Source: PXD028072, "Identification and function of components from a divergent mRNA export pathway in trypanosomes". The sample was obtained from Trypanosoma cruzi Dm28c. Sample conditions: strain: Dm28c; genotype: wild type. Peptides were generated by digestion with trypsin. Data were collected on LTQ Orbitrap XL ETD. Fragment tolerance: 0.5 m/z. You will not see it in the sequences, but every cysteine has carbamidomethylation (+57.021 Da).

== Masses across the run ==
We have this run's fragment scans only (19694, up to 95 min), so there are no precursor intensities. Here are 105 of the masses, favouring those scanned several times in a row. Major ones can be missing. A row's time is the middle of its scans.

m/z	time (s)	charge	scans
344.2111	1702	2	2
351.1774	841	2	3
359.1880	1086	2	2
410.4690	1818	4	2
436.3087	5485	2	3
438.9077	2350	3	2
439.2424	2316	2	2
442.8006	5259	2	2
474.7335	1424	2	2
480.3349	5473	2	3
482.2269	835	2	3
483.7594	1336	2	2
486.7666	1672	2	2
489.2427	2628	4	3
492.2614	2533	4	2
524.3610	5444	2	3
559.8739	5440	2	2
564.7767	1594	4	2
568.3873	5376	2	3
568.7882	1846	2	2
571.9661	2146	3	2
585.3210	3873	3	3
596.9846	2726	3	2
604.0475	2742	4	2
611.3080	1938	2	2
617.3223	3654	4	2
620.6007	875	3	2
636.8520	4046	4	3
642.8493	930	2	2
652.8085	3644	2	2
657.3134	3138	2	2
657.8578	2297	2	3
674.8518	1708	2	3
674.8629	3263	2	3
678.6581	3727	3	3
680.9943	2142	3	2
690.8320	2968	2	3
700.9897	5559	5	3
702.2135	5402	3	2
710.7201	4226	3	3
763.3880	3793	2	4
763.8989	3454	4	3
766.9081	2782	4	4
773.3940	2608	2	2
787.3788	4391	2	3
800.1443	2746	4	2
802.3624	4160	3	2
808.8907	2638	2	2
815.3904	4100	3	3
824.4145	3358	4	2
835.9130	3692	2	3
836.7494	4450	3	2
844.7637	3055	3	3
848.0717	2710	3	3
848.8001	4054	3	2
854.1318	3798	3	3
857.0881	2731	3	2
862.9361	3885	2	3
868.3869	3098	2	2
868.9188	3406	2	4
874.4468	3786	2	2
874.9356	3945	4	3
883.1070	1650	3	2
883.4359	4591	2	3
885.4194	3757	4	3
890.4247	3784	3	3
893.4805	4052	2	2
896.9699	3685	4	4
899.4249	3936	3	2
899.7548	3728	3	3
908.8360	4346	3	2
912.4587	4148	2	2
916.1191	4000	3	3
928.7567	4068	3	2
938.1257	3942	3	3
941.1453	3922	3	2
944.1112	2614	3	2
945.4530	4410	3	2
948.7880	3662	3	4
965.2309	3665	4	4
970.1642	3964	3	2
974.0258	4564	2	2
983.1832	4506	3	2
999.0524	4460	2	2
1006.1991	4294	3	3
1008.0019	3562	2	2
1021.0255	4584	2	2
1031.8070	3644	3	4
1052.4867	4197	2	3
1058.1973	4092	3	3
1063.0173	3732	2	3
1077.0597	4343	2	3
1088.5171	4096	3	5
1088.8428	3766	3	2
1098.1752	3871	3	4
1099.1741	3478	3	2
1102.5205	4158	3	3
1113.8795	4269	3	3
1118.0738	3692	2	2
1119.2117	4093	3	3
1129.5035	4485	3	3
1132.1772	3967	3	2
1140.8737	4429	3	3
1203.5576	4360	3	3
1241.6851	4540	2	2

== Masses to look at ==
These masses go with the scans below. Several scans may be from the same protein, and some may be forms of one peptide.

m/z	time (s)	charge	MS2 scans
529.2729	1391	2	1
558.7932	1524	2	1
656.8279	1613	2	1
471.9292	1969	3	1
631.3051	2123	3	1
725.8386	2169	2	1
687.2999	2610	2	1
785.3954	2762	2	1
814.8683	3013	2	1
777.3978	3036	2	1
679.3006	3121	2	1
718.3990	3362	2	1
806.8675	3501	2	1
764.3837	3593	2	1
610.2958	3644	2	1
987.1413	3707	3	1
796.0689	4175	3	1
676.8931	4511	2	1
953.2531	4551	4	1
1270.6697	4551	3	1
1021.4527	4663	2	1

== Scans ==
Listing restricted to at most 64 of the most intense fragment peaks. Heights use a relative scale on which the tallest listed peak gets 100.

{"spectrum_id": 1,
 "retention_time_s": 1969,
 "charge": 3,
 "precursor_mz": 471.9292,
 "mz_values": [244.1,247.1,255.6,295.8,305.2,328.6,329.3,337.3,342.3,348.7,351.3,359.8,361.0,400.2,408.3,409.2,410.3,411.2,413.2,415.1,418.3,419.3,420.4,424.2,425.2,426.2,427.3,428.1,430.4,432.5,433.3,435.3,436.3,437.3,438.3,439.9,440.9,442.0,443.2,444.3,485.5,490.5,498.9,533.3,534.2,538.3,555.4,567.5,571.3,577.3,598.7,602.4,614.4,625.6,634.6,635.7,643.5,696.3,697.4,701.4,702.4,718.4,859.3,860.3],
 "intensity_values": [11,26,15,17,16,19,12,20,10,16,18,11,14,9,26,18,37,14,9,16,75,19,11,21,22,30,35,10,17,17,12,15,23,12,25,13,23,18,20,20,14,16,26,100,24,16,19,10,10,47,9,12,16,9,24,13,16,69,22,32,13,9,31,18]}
Putative IDs: {"KKGLQYYDISAK": "high"}
Source protein: GTP-binding nuclear protein (C3747_137g57, A0A2V2WJU9)
Peak labels: y_3 at 305.2; y_4 at 418.3; y_5 at 533.3; y_6 at 696.3; y_6 2+ at 348.7; y_7 at 859.3; y_7 2+ at 430.4; y_11 2+ at 643.5; b_4 at 427.3; b_6 at 718.4; b_6 2+ at 359.8; b_8 2+ at 498.9; b_4-NH3 at 410.3; b_5-NH3 at 538.3; b_5 or b_9 2+ at 555.4; b_4-NH3 isotope at 411.2; y_4 isotope at 419.3; b_4 isotope at 428.1; y_5 isotope at 534.2; y_6 isotope at 697.4; y_7 isotope at 860.3

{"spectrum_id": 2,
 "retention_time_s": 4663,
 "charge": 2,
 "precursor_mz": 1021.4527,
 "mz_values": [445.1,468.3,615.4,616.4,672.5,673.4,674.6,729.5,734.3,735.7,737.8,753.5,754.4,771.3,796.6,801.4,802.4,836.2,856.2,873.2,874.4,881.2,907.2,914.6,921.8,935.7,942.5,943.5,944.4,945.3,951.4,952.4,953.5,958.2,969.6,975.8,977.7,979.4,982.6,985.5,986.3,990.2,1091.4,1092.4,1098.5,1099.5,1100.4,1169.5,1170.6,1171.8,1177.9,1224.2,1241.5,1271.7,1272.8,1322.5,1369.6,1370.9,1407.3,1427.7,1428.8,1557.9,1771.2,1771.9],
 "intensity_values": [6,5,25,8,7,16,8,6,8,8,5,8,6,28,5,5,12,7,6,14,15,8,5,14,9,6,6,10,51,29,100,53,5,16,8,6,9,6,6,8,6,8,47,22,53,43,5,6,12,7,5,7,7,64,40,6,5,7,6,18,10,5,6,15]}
Putative IDs: no reliable match

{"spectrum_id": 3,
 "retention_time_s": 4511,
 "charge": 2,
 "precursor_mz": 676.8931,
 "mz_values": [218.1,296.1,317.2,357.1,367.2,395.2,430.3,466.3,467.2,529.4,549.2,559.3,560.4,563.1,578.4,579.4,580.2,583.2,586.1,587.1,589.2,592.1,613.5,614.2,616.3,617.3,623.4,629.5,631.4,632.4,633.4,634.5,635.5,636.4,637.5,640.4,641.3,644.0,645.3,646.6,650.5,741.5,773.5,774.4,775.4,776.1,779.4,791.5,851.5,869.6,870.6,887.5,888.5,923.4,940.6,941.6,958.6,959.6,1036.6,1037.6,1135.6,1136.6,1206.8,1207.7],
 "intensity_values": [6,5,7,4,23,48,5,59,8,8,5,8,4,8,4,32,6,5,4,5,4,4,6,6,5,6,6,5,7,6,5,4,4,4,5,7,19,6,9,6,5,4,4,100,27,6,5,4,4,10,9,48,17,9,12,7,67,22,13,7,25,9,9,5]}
Putative IDs: {"[Gln->pyro-Glu]-QALVALTNELVAK": "high"}
Source protein: Glycerol-3-phosphate acyltransferase (TCDM_09951, V5B455)
Peak labels: y_2 at 218.1; y_3 at 317.2; y_4 at 430.3; y_5 at 559.3; y_7 at 774.4; y_8 at 887.5; y_9 at 958.6; y_10 2+ at 529.4; b_3 at 296.1; b_4 at 395.2; b_5 at 466.3; b_6 at 579.4; b_9 at 923.4; b_10 at 1036.6; b_11 at 1135.6; b_12 at 1206.8; y_8-H2O at 869.6; y_9-H2O at 940.6; a_4 at 367.2; b_5 isotope at 467.2; y_5 isotope at 560.4; b_6 isotope at 580.2; y_7 isotope at 775.4; y_8 isotope at 888.5; y_9 isotope at 959.6; b_10 isotope at 1037.6; b_11 isotope at 1136.6; b_12 isotope at 1207.7

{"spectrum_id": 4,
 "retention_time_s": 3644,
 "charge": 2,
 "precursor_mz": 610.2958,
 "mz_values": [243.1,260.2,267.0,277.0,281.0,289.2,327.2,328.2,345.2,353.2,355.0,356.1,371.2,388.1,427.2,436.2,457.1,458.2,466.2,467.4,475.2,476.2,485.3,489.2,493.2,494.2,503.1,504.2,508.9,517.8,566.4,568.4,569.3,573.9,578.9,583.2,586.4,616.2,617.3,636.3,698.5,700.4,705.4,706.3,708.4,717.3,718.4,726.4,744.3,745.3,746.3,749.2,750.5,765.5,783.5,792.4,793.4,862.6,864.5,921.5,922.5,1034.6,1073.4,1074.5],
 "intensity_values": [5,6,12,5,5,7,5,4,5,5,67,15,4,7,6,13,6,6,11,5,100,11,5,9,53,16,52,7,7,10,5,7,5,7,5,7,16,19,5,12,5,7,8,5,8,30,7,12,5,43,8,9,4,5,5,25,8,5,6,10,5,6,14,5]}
Putative IDs: {"[Gln->pyro-Glu]-QDEFLESQLK": "high"}
Source protein: ABC transporter (TCDM_03086, V5BPQ0)
Peak labels: y_2 at 260.2; y_3 at 388.1; y_4 at 475.2; y_6 at 717.3; y_7 at 864.5; b_3 at 356.1; b_4 at 503.1; b_5 at 616.2; b_6 at 745.3; b_9 at 1073.4; y_2-NH3 at 243.1; y_3-NH3 at 371.2; y_4-NH3 at 458.2; y_6-NH3 at 700.4; b_4-H2O at 485.3; y_4 isotope at 476.2; b_4 isotope at 504.2; b_5 isotope at 617.3; y_6 isotope at 718.4; b_6 isotope at 746.3; b_9 isotope at 1074.5

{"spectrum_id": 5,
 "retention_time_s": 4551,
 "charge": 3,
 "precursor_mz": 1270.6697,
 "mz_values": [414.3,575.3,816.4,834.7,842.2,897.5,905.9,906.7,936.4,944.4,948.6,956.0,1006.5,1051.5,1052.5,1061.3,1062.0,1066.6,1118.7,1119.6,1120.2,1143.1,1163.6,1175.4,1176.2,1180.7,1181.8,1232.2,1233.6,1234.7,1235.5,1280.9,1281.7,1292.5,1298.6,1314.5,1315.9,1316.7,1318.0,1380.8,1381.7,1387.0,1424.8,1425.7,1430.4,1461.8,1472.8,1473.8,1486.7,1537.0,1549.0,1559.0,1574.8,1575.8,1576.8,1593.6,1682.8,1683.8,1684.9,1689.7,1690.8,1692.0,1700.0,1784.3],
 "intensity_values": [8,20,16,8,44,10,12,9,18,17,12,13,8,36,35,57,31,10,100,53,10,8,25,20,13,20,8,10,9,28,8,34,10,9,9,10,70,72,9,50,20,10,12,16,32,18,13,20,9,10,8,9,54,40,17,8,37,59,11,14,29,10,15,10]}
Putative IDs: {"LANDPNLTLVEAPLLDPNVQPLSAEQLQALQEEAR": "fairly high"}
Source protein: GTP-binding nuclear protein (C3747_137g57, A0A2V2WJU9)
Peak labels: y_7 at 816.4; y_8 at 944.4; y_11 at 1314.5; y_15 at 1682.8; y_15 2+ at 842.2; y_16 2+ at 905.9; y_17 2+ at 956.0; y_19 2+ at 1061.3; y_20 2+ at 1118.7; y_21 2+ at 1175.4; y_24 2+ at 1315.9; y_27 2+ at 1486.7; y_28 2+ at 1537.0; y_29 2+ at 1593.6; b_10 at 1051.5; b_11 at 1180.7; b_14 at 1461.8; b_15 at 1574.8; b_11-NH3 at 1163.6; b_12-H2O at 1233.6; b_27-H2O 2+ at 1424.8; b_16 or y_31-H2O 2+ at 1689.7; b_11 isotope at 1181.8; b_15 isotope at 1575.8

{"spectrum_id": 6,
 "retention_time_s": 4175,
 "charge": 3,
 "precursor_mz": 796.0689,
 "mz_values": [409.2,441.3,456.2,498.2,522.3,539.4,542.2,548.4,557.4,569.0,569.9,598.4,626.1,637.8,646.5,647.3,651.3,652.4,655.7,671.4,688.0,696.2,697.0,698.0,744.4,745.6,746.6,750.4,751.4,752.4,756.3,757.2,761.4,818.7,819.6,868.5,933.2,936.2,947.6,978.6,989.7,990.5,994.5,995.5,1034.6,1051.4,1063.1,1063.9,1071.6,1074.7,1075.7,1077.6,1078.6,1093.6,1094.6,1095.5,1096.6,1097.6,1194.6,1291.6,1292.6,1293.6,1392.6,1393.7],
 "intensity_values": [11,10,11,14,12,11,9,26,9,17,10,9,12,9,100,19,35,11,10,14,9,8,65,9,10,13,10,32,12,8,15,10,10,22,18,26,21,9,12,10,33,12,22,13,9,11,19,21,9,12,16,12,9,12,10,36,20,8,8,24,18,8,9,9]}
Putative IDs: {"AHIEFGEPITPSEDLVELFSR": "high"}
Source protein: Glycerol-3-phosphate acyltransferase (TCDM_09951, V5B455)
Peak labels: y_3 at 409.2; y_4 at 522.3; y_5 at 651.3; y_6 at 750.4; y_8 at 978.6; y_10 at 1194.6; y_11 at 1291.6; y_11 2+ at 646.5; y_12 at 1392.6; y_12 2+ at 697.0; b_8 2+ at 441.3; b_9 at 994.5; b_10 at 1095.5; b_10 2+ at 548.4; b_16 2+ at 868.5; b_17 2+ at 933.2; b_18 2+ at 989.7; b_19 2+ at 1063.1; b_10-H2O at 1077.6; b_10-H2O 2+ at 539.4; a_7 at 756.3; y_5 isotope at 652.4; y_6 isotope at 751.4; b_9 isotope at 995.5; b_10-H2O isotope at 1078.6; b_10 isotope at 1096.6; y_11 isotope at 1292.6; y_12 isotope at 1393.7

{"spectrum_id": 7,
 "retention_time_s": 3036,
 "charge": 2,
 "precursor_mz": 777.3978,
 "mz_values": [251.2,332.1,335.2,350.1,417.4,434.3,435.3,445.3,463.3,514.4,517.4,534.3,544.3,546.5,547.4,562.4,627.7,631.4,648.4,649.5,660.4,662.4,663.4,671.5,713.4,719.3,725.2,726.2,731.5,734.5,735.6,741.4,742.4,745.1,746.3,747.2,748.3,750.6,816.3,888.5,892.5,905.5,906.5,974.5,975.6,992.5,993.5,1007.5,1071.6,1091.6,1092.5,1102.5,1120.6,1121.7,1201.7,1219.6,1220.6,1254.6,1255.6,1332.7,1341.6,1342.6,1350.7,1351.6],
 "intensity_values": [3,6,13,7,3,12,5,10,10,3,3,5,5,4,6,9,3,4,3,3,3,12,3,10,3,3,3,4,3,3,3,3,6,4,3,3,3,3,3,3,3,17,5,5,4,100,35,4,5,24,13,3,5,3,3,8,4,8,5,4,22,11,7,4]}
Putative IDs: {"LVSYVSQDDIVMGK": "high"}
Source protein: ABC transporter (TCDM_03086, V5BPQ0)
Peak labels: y_3 at 335.2; y_4 at 434.3; y_5 at 547.4; y_6 at 662.4; y_8 at 905.5; y_9 at 992.5; y_10 at 1091.6; y_11 at 1254.6; y_12 at 1341.6; y_12 2+ at 671.5; b_4 at 463.3; b_5 at 562.4; b_6 at 649.5; b_8 at 892.5; b_9 at 1007.5; b_10 at 1120.6; b_11 at 1219.6; b_12 at 1350.7; y_8-NH3 at 888.5; y_9-H2O at 974.5; b_4-H2O at 445.3; b_5-H2O at 544.3; b_6-H2O at 631.4; b_10-H2O at 1102.5; b_11-H2O at 1201.7; b_12-H2O at 1332.7; a_5 at 534.3; y_6 isotope at 663.4; y_8 isotope at 906.5; y_9 isotope at 993.5; y_10 isotope at 1092.5; b_10 isotope at 1121.7; b_11 isotope at 1220.6; y_11 isotope at 1255.6; y_12 isotope at 1342.6; b_12 isotope at 1351.6

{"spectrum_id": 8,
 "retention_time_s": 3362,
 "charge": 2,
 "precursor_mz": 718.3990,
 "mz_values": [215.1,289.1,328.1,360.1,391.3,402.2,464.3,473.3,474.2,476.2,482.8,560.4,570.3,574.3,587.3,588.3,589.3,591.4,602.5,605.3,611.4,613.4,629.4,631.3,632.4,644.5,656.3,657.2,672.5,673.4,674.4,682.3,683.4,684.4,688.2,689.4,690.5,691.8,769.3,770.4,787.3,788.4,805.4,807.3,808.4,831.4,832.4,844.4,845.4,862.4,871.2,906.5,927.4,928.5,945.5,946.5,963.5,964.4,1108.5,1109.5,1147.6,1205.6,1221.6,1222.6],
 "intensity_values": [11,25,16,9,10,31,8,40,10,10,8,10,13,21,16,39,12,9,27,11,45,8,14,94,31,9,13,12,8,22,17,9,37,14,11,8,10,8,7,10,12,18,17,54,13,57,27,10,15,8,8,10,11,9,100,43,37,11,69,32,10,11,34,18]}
Putative IDs: {"TLLYNLSGTALGGR": "fairly high", "TLLYNSLGTALGGR": "very low"}
Two adjacent residues could be the other way round.
Source protein: ABC transporter (TCDM_03086, V5BPQ0)
Peak labels (top candidate): y_3 at 289.1; y_4 at 402.2; y_5 at 473.3; y_6 at 574.3; y_7 at 631.3; y_9 at 831.4; y_10 at 945.5; y_11 at 1108.5; y_12 at 1221.6; y_12 2+ at 611.4; b_2 at 215.1; b_3 at 328.1; b_5 at 605.3; b_7 at 805.4; b_8 at 862.4; b_9 at 963.5; b_11 at 1147.6; y_10-H2O at 927.4; y_10-H2O 2+ at 464.3; b_5-H2O at 587.3; b_5-NH3 at 588.3; b_7-H2O at 787.3; b_7-NH3 at 788.4; b_8-H2O at 844.4; b_8-NH3 at 845.4; y_5 isotope at 474.2; b_5-NH3 isotope at 589.3; y_7 isotope at 632.4; y_9 isotope at 832.4; y_10 isotope at 946.5; b_9 isotope at 964.4; y_11 isotope at 1109.5; y_12 isotope at 1222.6

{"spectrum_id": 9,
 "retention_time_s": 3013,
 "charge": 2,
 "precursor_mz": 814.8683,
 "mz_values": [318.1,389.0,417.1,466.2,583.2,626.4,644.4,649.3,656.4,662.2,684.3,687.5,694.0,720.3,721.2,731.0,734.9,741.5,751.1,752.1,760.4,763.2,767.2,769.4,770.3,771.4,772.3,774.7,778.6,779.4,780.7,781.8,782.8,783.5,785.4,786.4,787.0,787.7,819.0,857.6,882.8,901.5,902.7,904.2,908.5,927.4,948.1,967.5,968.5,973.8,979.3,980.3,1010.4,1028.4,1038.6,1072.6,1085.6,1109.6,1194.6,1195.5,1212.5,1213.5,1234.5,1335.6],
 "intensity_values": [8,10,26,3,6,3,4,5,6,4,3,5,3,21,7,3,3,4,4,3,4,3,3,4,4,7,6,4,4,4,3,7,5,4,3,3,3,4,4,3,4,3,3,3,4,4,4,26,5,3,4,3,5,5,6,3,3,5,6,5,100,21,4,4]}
Putative IDs: {"[Acetyl]-M[Oxidation]QVPSTSDCVATFK": "high"}
Source protein: GTP-binding nuclear protein (C3747_137g57, A0A2V2WJU9)
Peak labels: y_4 at 466.2; y_8 at 927.4; y_9 at 1028.4; y_11 at 1212.5; y_13 2+ at 720.3; b_2 at 318.1; b_3 at 417.1; b_8 at 904.2; b_11 at 1234.5; b_12 at 1335.6; y_9-H2O at 1010.4; y_11-H2O at 1194.6; b_5-H2O at 583.2; b_6-H2O at 684.3; b_7-H2O at 771.4; a_3 at 389.0; y_11 isotope at 1213.5

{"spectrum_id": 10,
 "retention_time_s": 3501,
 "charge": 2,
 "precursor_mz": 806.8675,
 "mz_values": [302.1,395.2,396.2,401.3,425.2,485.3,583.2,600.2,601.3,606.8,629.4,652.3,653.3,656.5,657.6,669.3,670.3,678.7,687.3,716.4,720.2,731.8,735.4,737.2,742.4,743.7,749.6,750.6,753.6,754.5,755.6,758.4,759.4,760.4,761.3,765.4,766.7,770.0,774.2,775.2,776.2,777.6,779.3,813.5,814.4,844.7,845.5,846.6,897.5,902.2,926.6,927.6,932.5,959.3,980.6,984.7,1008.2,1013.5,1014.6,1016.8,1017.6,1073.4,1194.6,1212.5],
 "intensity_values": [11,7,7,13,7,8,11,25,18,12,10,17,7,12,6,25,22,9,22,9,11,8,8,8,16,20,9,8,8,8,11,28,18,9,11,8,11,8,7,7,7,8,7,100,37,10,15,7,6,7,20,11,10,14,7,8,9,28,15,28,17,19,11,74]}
Relative to scan 9, the neutral mass is about 16.00 Da lighter. The peaks in common include that scan's y_11. Shifted by that mass: that scan's b_2 to 302.1, b_3 to 401.3.
Putative IDs: {"[Acetyl]-MQVPSTSDCVATFK": "fairly high"}
Source protein: GTP-binding nuclear protein (C3747_137g57, A0A2V2WJU9)
Peak labels: y_3 at 395.2; y_11 at 1212.5; y_11 2+ at 606.8; y_12 2+ at 656.5; b_2 at 302.1; b_3 at 401.3; y_11-H2O at 1194.6; b_6-NH3 at 669.3

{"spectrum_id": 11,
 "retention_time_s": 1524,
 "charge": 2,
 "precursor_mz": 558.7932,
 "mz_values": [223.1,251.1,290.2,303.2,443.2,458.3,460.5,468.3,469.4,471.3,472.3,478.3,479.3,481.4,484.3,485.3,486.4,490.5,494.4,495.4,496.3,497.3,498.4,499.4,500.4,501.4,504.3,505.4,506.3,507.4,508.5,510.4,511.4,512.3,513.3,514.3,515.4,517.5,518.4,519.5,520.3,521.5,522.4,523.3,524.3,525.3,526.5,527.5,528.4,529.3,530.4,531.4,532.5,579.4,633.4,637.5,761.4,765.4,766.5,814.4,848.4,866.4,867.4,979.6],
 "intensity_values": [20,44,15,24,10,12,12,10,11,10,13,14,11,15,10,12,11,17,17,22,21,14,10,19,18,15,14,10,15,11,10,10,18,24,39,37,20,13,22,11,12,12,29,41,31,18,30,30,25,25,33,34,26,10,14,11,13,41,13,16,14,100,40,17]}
Putative IDs: {"HLTGEFEKR": "medium"}
Source protein: GTP-binding nuclear protein (C3747_137g57, A0A2V2WJU9), if the peptide is right
Peak labels: y_2 at 303.2; y_4 at 579.4; y_4 2+ at 290.2; y_6 at 765.4; y_7 at 866.4; y_8 at 979.6; y_8 2+ at 490.5; b_2 at 251.1; b_7 at 814.4; b_5-H2O at 520.3; a_2 at 223.1; y_6 isotope at 766.5; y_7 isotope at 867.4

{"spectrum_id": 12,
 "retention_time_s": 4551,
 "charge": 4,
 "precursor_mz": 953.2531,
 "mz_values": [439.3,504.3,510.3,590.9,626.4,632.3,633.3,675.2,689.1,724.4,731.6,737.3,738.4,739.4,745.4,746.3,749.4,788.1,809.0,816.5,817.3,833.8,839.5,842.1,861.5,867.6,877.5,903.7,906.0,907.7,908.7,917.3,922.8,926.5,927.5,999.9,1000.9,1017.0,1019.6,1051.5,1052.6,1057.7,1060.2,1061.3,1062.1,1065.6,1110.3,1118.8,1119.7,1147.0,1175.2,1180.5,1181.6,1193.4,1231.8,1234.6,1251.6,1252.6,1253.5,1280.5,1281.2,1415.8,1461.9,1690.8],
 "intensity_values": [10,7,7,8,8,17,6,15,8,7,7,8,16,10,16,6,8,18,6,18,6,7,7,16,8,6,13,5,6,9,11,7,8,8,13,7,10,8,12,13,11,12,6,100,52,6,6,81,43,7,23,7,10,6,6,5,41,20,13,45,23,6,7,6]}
The same neutral mass as scan 5, in a different charge state and at about the same time. Shared peaks include scan 5's b_11, b_14, y_7, y_15 2+, y_16 2+, y_19 2+, y_20 2+ and y_21 2+.
Putative IDs: {"LANDPNLTLVEAPLLDPNVQPLSAEQLQALQEEAR": "high"}
Source protein: GTP-binding nuclear protein (C3747_137g57, A0A2V2WJU9)
Peak labels: y_4 at 504.3; y_5 at 632.3; y_6 at 745.4; y_7 at 816.5; y_9 at 1057.7; y_13 2+ at 737.3; y_15 2+ at 842.1; y_16 2+ at 906.0; y_19 2+ at 1061.3; y_20 2+ at 1118.8; y_21 2+ at 1175.2; y_22 2+ at 1231.8; y_23 2+ at 1280.5; b_7 at 738.4; b_8 at 839.5; b_10 at 1051.5; b_11 at 1180.5; b_12 at 1251.6; b_12 2+ at 626.4; b_14 at 1461.9; b_15 2+ at 788.1; b_19 2+ at 1000.9; y_8-H2O at 926.5; y_8-NH3 at 927.5; b_12-NH3 at 1234.6; y_5 isotope at 633.3; b_7 isotope at 739.4; y_6 isotope at 746.3; y_7 isotope at 817.3; b_12 isotope at 1252.6

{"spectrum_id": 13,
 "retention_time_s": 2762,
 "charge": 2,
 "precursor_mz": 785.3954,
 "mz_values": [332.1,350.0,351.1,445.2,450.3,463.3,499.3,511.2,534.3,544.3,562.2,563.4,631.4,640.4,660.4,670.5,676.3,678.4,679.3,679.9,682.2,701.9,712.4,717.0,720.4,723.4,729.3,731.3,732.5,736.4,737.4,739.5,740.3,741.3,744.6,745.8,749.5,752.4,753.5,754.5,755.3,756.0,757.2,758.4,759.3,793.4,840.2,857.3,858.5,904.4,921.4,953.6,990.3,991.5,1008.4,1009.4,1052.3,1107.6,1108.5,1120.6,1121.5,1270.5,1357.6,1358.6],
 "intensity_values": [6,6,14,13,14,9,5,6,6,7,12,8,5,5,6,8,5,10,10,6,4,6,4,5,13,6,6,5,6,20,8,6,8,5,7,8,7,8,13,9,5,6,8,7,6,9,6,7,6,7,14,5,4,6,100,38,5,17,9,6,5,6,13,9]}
Against scan 7, this peptide measures about 16.00 Da heavier. Shared peaks include scan 7's b_4, b_5 and b_10. Shifted by that mass: that scan's y_3 to 351.1, y_4 to 450.3, y_6 to 678.4, y_8 to 921.4, y_9 to 1008.4.
Putative IDs: {"LVSYVSQDDIVM[Oxidation]GK": "high"}
Source protein: ABC transporter (TCDM_03086, V5BPQ0)
Peak labels: y_3 at 351.1; y_4 at 450.3; y_6 at 678.4; y_7 at 793.4; y_8 at 921.4; y_9 at 1008.4; y_10 at 1107.6; y_11 at 1270.5; y_12 at 1357.6; b_4 at 463.3; b_5 at 562.2; b_10 at 1120.6; y_6-H2O at 660.4; y_8-NH3 at 904.4; y_9-NH3 at 991.5; y_12-H2O 2+ at 670.5; b_4-H2O at 445.2; b_5-H2O at 544.3; b_6-H2O at 631.4; a_5 at 534.3; a_7 at 749.5; y_9 isotope at 1009.4; y_10 isotope at 1108.5; b_10 isotope at 1121.5; y_12 isotope at 1358.6

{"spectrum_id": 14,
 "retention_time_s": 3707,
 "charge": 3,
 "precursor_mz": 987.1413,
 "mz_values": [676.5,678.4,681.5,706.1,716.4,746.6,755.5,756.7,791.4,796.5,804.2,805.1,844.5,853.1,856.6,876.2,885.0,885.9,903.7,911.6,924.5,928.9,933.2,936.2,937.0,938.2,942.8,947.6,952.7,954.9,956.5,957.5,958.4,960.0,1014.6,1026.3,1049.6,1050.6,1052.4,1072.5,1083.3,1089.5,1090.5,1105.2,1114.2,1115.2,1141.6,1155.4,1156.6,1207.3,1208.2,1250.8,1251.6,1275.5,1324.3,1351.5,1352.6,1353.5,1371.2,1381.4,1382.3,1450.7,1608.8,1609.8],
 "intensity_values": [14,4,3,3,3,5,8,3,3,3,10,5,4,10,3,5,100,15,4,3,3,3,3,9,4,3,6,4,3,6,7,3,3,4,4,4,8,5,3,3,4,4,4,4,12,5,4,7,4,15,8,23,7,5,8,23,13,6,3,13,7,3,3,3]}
Putative IDs: {"VVNFSWENLTYRVPVEDDDGNVTYK": "high"}
Source protein: ABC transporter (TCDM_03086, V5BPQ0)
Peak labels: y_6 at 681.5; y_9 at 1026.3; y_10 at 1155.4; y_12 at 1351.5; y_12 2+ at 676.5; y_13 at 1450.7; y_14 2+ at 804.2; y_15 2+ at 885.0; y_16 2+ at 936.2; y_18 2+ at 1049.6; y_19 2+ at 1114.2; y_20 2+ at 1207.3; y_21 2+ at 1250.8; y_23 2+ at 1381.4; b_9 at 1089.5; b_12 2+ at 755.5; b_13 at 1608.8; b_14 2+ at 853.1; b_9-NH3 at 1072.5; y_10 isotope at 1156.6; y_12 isotope at 1352.6; b_13 isotope at 1609.8

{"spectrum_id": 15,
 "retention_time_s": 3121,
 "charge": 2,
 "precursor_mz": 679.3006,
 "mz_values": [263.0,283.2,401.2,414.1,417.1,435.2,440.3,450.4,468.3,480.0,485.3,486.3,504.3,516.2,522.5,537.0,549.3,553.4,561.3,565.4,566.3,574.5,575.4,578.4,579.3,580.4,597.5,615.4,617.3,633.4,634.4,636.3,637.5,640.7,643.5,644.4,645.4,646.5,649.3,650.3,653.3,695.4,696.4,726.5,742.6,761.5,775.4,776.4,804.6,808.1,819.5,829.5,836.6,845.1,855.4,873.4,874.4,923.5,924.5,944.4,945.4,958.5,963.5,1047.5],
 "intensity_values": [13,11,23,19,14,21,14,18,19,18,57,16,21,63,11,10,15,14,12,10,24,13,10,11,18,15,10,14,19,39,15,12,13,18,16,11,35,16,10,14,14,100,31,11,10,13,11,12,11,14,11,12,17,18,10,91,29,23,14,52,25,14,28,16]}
Putative IDs: {"AVENAPLPMGDDE": "high"}
Source protein: GTP-binding nuclear protein (C3747_137g57, A0A2V2WJU9)
Peak labels: y_2 at 263.0; y_4 at 435.2; y_5 at 566.3; y_7 at 776.4; y_8 at 873.4; y_9 at 944.4; b_4 at 414.1; b_5 at 485.3; b_7 at 695.4; b_9 at 923.5; y_4-H2O at 417.1; y_8-H2O at 855.4; b_5-NH3 at 468.3; b_8-NH3 at 775.4; b_10-NH3 at 963.5; b_5 isotope at 486.3; b_7 isotope at 696.4; y_8 isotope at 874.4; b_9 isotope at 924.5; y_9 isotope at 945.4

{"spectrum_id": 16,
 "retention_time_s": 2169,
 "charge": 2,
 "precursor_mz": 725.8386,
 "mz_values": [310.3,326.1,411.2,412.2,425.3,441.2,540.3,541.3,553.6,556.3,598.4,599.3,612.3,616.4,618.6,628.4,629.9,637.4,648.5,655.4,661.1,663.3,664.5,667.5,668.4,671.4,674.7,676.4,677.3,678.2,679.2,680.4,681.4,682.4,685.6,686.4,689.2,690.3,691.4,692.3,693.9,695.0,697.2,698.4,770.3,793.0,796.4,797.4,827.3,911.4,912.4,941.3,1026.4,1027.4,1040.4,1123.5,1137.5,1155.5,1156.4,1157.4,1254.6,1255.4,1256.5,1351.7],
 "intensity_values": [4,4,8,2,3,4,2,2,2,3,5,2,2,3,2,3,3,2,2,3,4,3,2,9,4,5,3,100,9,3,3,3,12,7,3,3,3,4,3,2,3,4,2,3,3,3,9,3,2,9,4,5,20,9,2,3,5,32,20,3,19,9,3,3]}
Relative to scan 14, this peptide measures about 1508.74 Da lighter. Recurring here: that scan's y_6, y_9, y_10, y_12 and y_12 2+.
Putative IDs: {"VPVEDDDGNVTYK": "high"}
Source protein: ABC transporter (TCDM_03086, V5BPQ0)
Peak labels: y_2 at 310.3; y_3 at 411.2; y_6 at 681.4; y_7 at 796.4; y_8 at 911.4; y_9 at 1026.4; y_10 at 1155.5; y_11 at 1254.6; y_12 at 1351.7; y_12 2+ at 676.4; b_4 at 425.3; b_5 at 540.3; b_6 at 655.4; b_7 at 770.3; b_8 at 827.3; b_9 at 941.3; b_10 at 1040.4; y_6-H2O at 663.3; y_10-H2O at 1137.5; y_12-H2O 2+ at 667.5; b_11-H2O at 1123.5; y_3 isotope at 412.2; y_6 isotope at 682.4; y_7 isotope at 797.4; y_8 isotope at 912.4; y_9 isotope at 1027.4; y_10 isotope at 1156.4; y_11 isotope at 1255.4

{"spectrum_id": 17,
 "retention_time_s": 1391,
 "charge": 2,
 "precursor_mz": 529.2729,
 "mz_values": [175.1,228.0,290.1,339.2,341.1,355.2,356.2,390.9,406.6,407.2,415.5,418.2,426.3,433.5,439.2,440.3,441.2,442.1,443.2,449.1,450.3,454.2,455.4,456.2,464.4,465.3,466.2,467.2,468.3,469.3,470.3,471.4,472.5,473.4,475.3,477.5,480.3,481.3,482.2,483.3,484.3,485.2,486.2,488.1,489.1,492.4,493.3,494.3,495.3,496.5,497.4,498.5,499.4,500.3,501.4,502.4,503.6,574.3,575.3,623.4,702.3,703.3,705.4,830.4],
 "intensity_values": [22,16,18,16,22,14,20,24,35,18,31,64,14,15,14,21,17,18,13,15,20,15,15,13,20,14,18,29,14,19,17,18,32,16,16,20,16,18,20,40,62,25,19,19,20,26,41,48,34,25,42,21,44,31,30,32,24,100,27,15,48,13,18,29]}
Putative IDs: {"LNQQGVQDR": "high"}
Source protein: ABC transporter (TCDM_03086, V5BPQ0)
Peak labels: y_1 at 175.1; y_2 at 290.1; y_3 at 418.2; y_5 at 574.3; y_6 at 702.3; y_7 at 830.4; b_2 at 228.0; b_3 at 356.2; b_4 at 484.3; b_3-NH3 at 339.2; b_4-H2O at 466.2; b_4-NH3 at 467.2; b_6-NH3 at 623.4; b_4 isotope at 485.2; y_5 isotope at 575.3; y_6 isotope at 703.3

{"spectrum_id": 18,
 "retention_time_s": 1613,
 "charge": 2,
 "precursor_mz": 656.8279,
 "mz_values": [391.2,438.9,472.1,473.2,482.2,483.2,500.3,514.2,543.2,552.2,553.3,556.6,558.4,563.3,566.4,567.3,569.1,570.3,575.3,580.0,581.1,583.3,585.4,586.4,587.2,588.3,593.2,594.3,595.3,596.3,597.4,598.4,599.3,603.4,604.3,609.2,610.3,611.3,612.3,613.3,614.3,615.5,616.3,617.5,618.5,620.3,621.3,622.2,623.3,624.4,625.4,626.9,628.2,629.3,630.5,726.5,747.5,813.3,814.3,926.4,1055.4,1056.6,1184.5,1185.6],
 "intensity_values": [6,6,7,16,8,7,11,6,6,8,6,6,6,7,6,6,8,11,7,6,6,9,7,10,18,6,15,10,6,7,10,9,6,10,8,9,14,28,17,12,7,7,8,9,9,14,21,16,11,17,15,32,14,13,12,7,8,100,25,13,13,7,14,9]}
Putative IDs: {"KEELPENPSNR": "high"}
Source protein: Putative retrotransposon hot spot (RHS) protein (C4B63_63g145, A0A2V2V0S1)
Peak labels: y_4 at 473.2; y_5 at 587.2; y_7 at 813.3; y_8 at 926.4; y_9 at 1055.4; y_10 at 1184.5; b_4 at 500.3; b_5 at 597.4; b_4-H2O at 482.2; a_4 at 472.1; y_5 isotope at 588.3; y_7 isotope at 814.3; y_9 isotope at 1056.6; y_10 isotope at 1185.6

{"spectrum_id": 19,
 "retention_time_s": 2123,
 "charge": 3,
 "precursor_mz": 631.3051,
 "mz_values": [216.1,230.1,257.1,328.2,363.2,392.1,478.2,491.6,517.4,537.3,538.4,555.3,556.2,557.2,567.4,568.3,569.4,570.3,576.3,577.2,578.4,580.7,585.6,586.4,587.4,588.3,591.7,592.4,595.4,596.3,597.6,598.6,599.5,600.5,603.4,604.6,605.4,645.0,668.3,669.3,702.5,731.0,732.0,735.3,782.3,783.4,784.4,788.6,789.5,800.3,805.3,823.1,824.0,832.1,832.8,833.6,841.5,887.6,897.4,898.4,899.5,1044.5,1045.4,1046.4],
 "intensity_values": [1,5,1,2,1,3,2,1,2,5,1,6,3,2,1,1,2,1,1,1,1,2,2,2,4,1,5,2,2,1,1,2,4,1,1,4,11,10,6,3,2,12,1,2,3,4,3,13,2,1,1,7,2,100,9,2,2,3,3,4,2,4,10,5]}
Putative IDs: {"TQSDGDAGASREEALSLGK": "fairly high"}
Source protein: ABC transporter (TCDM_03086, V5BPQ0)
Peak labels: y_13 2+ at 645.0; y_15 2+ at 731.0; y_17 2+ at 832.1; b_2 at 230.1; y_16 2+ or b_16 2+ at 788.6

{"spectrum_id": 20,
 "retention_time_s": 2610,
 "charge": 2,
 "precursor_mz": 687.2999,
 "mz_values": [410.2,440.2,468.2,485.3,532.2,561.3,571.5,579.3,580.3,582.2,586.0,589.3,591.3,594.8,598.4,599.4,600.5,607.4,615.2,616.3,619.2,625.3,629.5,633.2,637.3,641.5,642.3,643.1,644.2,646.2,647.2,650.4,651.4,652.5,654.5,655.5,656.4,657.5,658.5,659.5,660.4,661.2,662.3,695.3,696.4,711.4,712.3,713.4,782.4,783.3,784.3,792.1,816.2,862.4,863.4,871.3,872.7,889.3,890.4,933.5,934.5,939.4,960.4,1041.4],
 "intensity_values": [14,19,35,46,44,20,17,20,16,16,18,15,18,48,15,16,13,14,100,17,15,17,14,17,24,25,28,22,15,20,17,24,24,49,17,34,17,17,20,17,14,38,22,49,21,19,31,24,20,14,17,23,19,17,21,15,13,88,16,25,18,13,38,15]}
Compared with scan 15, this peptide measures about 16.00 Da heavier. Recurring here: scan 15's b_5 and b_7. Shifted by that mass: that scan's b_9 to 939.4, y_5 to 582.2, y_8 to 889.3, y_9 to 960.4.
Putative IDs: {"AVENAPLPM[Oxidation]GDDE": "fairly high"}
Source protein: GTP-binding nuclear protein (C3747_137g57, A0A2V2WJU9)
Peak labels: y_5 at 582.2; y_8 at 889.3; y_9 at 960.4; b_5 at 485.3; b_7 at 695.3; b_9 at 939.4; y_8-H2O at 871.3; b_5-NH3 at 468.2; b_7 isotope at 696.4; y_8 isotope at 890.4

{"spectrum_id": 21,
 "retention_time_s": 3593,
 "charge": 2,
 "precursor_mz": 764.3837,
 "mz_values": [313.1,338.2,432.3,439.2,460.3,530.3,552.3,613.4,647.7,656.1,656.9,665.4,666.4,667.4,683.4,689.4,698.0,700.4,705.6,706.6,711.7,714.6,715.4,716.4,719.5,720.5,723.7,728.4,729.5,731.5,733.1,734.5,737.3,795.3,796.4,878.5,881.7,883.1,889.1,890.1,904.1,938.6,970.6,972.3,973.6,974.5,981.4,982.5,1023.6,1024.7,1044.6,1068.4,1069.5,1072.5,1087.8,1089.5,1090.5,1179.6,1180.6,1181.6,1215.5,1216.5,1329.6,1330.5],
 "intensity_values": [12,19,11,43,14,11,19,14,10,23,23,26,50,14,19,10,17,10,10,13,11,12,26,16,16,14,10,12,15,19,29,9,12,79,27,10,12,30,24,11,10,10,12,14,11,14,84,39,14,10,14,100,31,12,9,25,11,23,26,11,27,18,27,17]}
Putative IDs: {"VVNFSWENLTYR": "high"}
Source protein: ABC transporter (TCDM_03086, V5BPQ0)
Peak labels: y_2 at 338.2; y_3 at 439.2; y_4 at 552.3; y_5 at 666.4; y_6 at 795.3; y_7 at 981.4; y_8 at 1068.4; y_9 at 1215.5; y_10 at 1329.6; y_10 2+ at 665.4; b_3 at 313.1; b_4 at 460.3; b_9 at 1089.5; b_5-NH3 at 530.3; b_9-NH3 at 1072.5; a_4 at 432.3; y_5 isotope at 667.4; y_6 isotope at 796.4; y_7 isotope at 982.5; y_8 isotope at 1069.5; b_9 isotope at 1090.5; y_9 isotope at 1216.5; y_10 isotope at 1330.5

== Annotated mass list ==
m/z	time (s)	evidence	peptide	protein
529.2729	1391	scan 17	LNQQGVQDR	ABC transporter (V5BPQ0)
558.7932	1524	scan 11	HLTGEFEKR (uncertain)	GTP-binding nuclear protein (A0A2V2WJU9), if the peptide is right
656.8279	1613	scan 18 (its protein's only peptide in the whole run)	KEELPENPSNR	Putative retrotransposon hot spot (RHS) protein (A0A2V2V0S1) (rests on one peptide)
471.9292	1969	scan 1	KKGLQYYDISAK	GTP-binding nuclear protein (A0A2V2WJU9)
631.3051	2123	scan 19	TQSDGDAGASREEALSLGK	ABC transporter (V5BPQ0)
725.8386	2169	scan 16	VPVEDDDGNVTYK	ABC transporter (V5BPQ0)
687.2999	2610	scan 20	AVENAPLPM[Oxidation]GDDE	GTP-binding nuclear protein (A0A2V2WJU9)
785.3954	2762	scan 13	LVSYVSQDDIVM[Oxidation]GK	ABC transporter (V5BPQ0)
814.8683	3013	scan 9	[Acetyl]-M[Oxidation]QVPSTSDCVATFK	GTP-binding nuclear protein (A0A2V2WJU9)
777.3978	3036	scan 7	LVSYVSQDDIVMGK	ABC transporter (V5BPQ0)
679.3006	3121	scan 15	AVENAPLPMGDDE	GTP-binding nuclear protein (A0A2V2WJU9)
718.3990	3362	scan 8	TLLYNLSGTALGGR	ABC transporter (V5BPQ0)
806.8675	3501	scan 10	[Acetyl]-MQVPSTSDCVATFK	GTP-binding nuclear protein (A0A2V2WJU9)
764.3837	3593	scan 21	VVNFSWENLTYR	ABC transporter (V5BPQ0)
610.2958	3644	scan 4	[Gln->pyro-Glu]-QDEFLESQLK	ABC transporter (V5BPQ0)
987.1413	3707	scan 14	VVNFSWENLTYRVPVEDDDGNVTYK	ABC transporter (V5BPQ0)
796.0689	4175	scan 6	AHIEFGEPITPSEDLVELFSR	Glycerol-3-phosphate acyltransferase (V5B455)
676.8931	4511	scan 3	[Gln->pyro-Glu]-QALVALTNELVAK	Glycerol-3-phosphate acyltransferase (V5B455)
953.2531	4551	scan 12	LANDPNLTLVEAPLLDPNVQPLSAEQLQALQEEAR	GTP-binding nuclear protein (A0A2V2WJU9)
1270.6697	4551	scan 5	LANDPNLTLVEAPLLDPNVQPLSAEQLQALQEEAR	GTP-binding nuclear protein (A0A2V2WJU9)
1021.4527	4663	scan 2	unknown	-

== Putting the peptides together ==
- Scans 1, 5, 9, 10, 12, 15 and 20: 4 peptides of GTP-binding nuclear protein (C3747_137g57, A0A2V2WJU9). These scans cover residues 1-14, 143-154 and 170-217 of its 217 residues. Scan 11 may belong here too.
- Scans 3 and 6: 2 peptides of Glycerol-3-phosphate acyltransferase (TCDM_09951, V5B455). These scans cover residues 377-397 and 645-657 of its 700 residues.
- Scans 4, 7, 8, 13, 14, 16, 17, 19 and 21: 8 peptides of ABC transporter (TCDM_03086, V5BPQ0). These scans cover residues 3-60, 108-121, 325-334 and 385-393 of its 700 residues.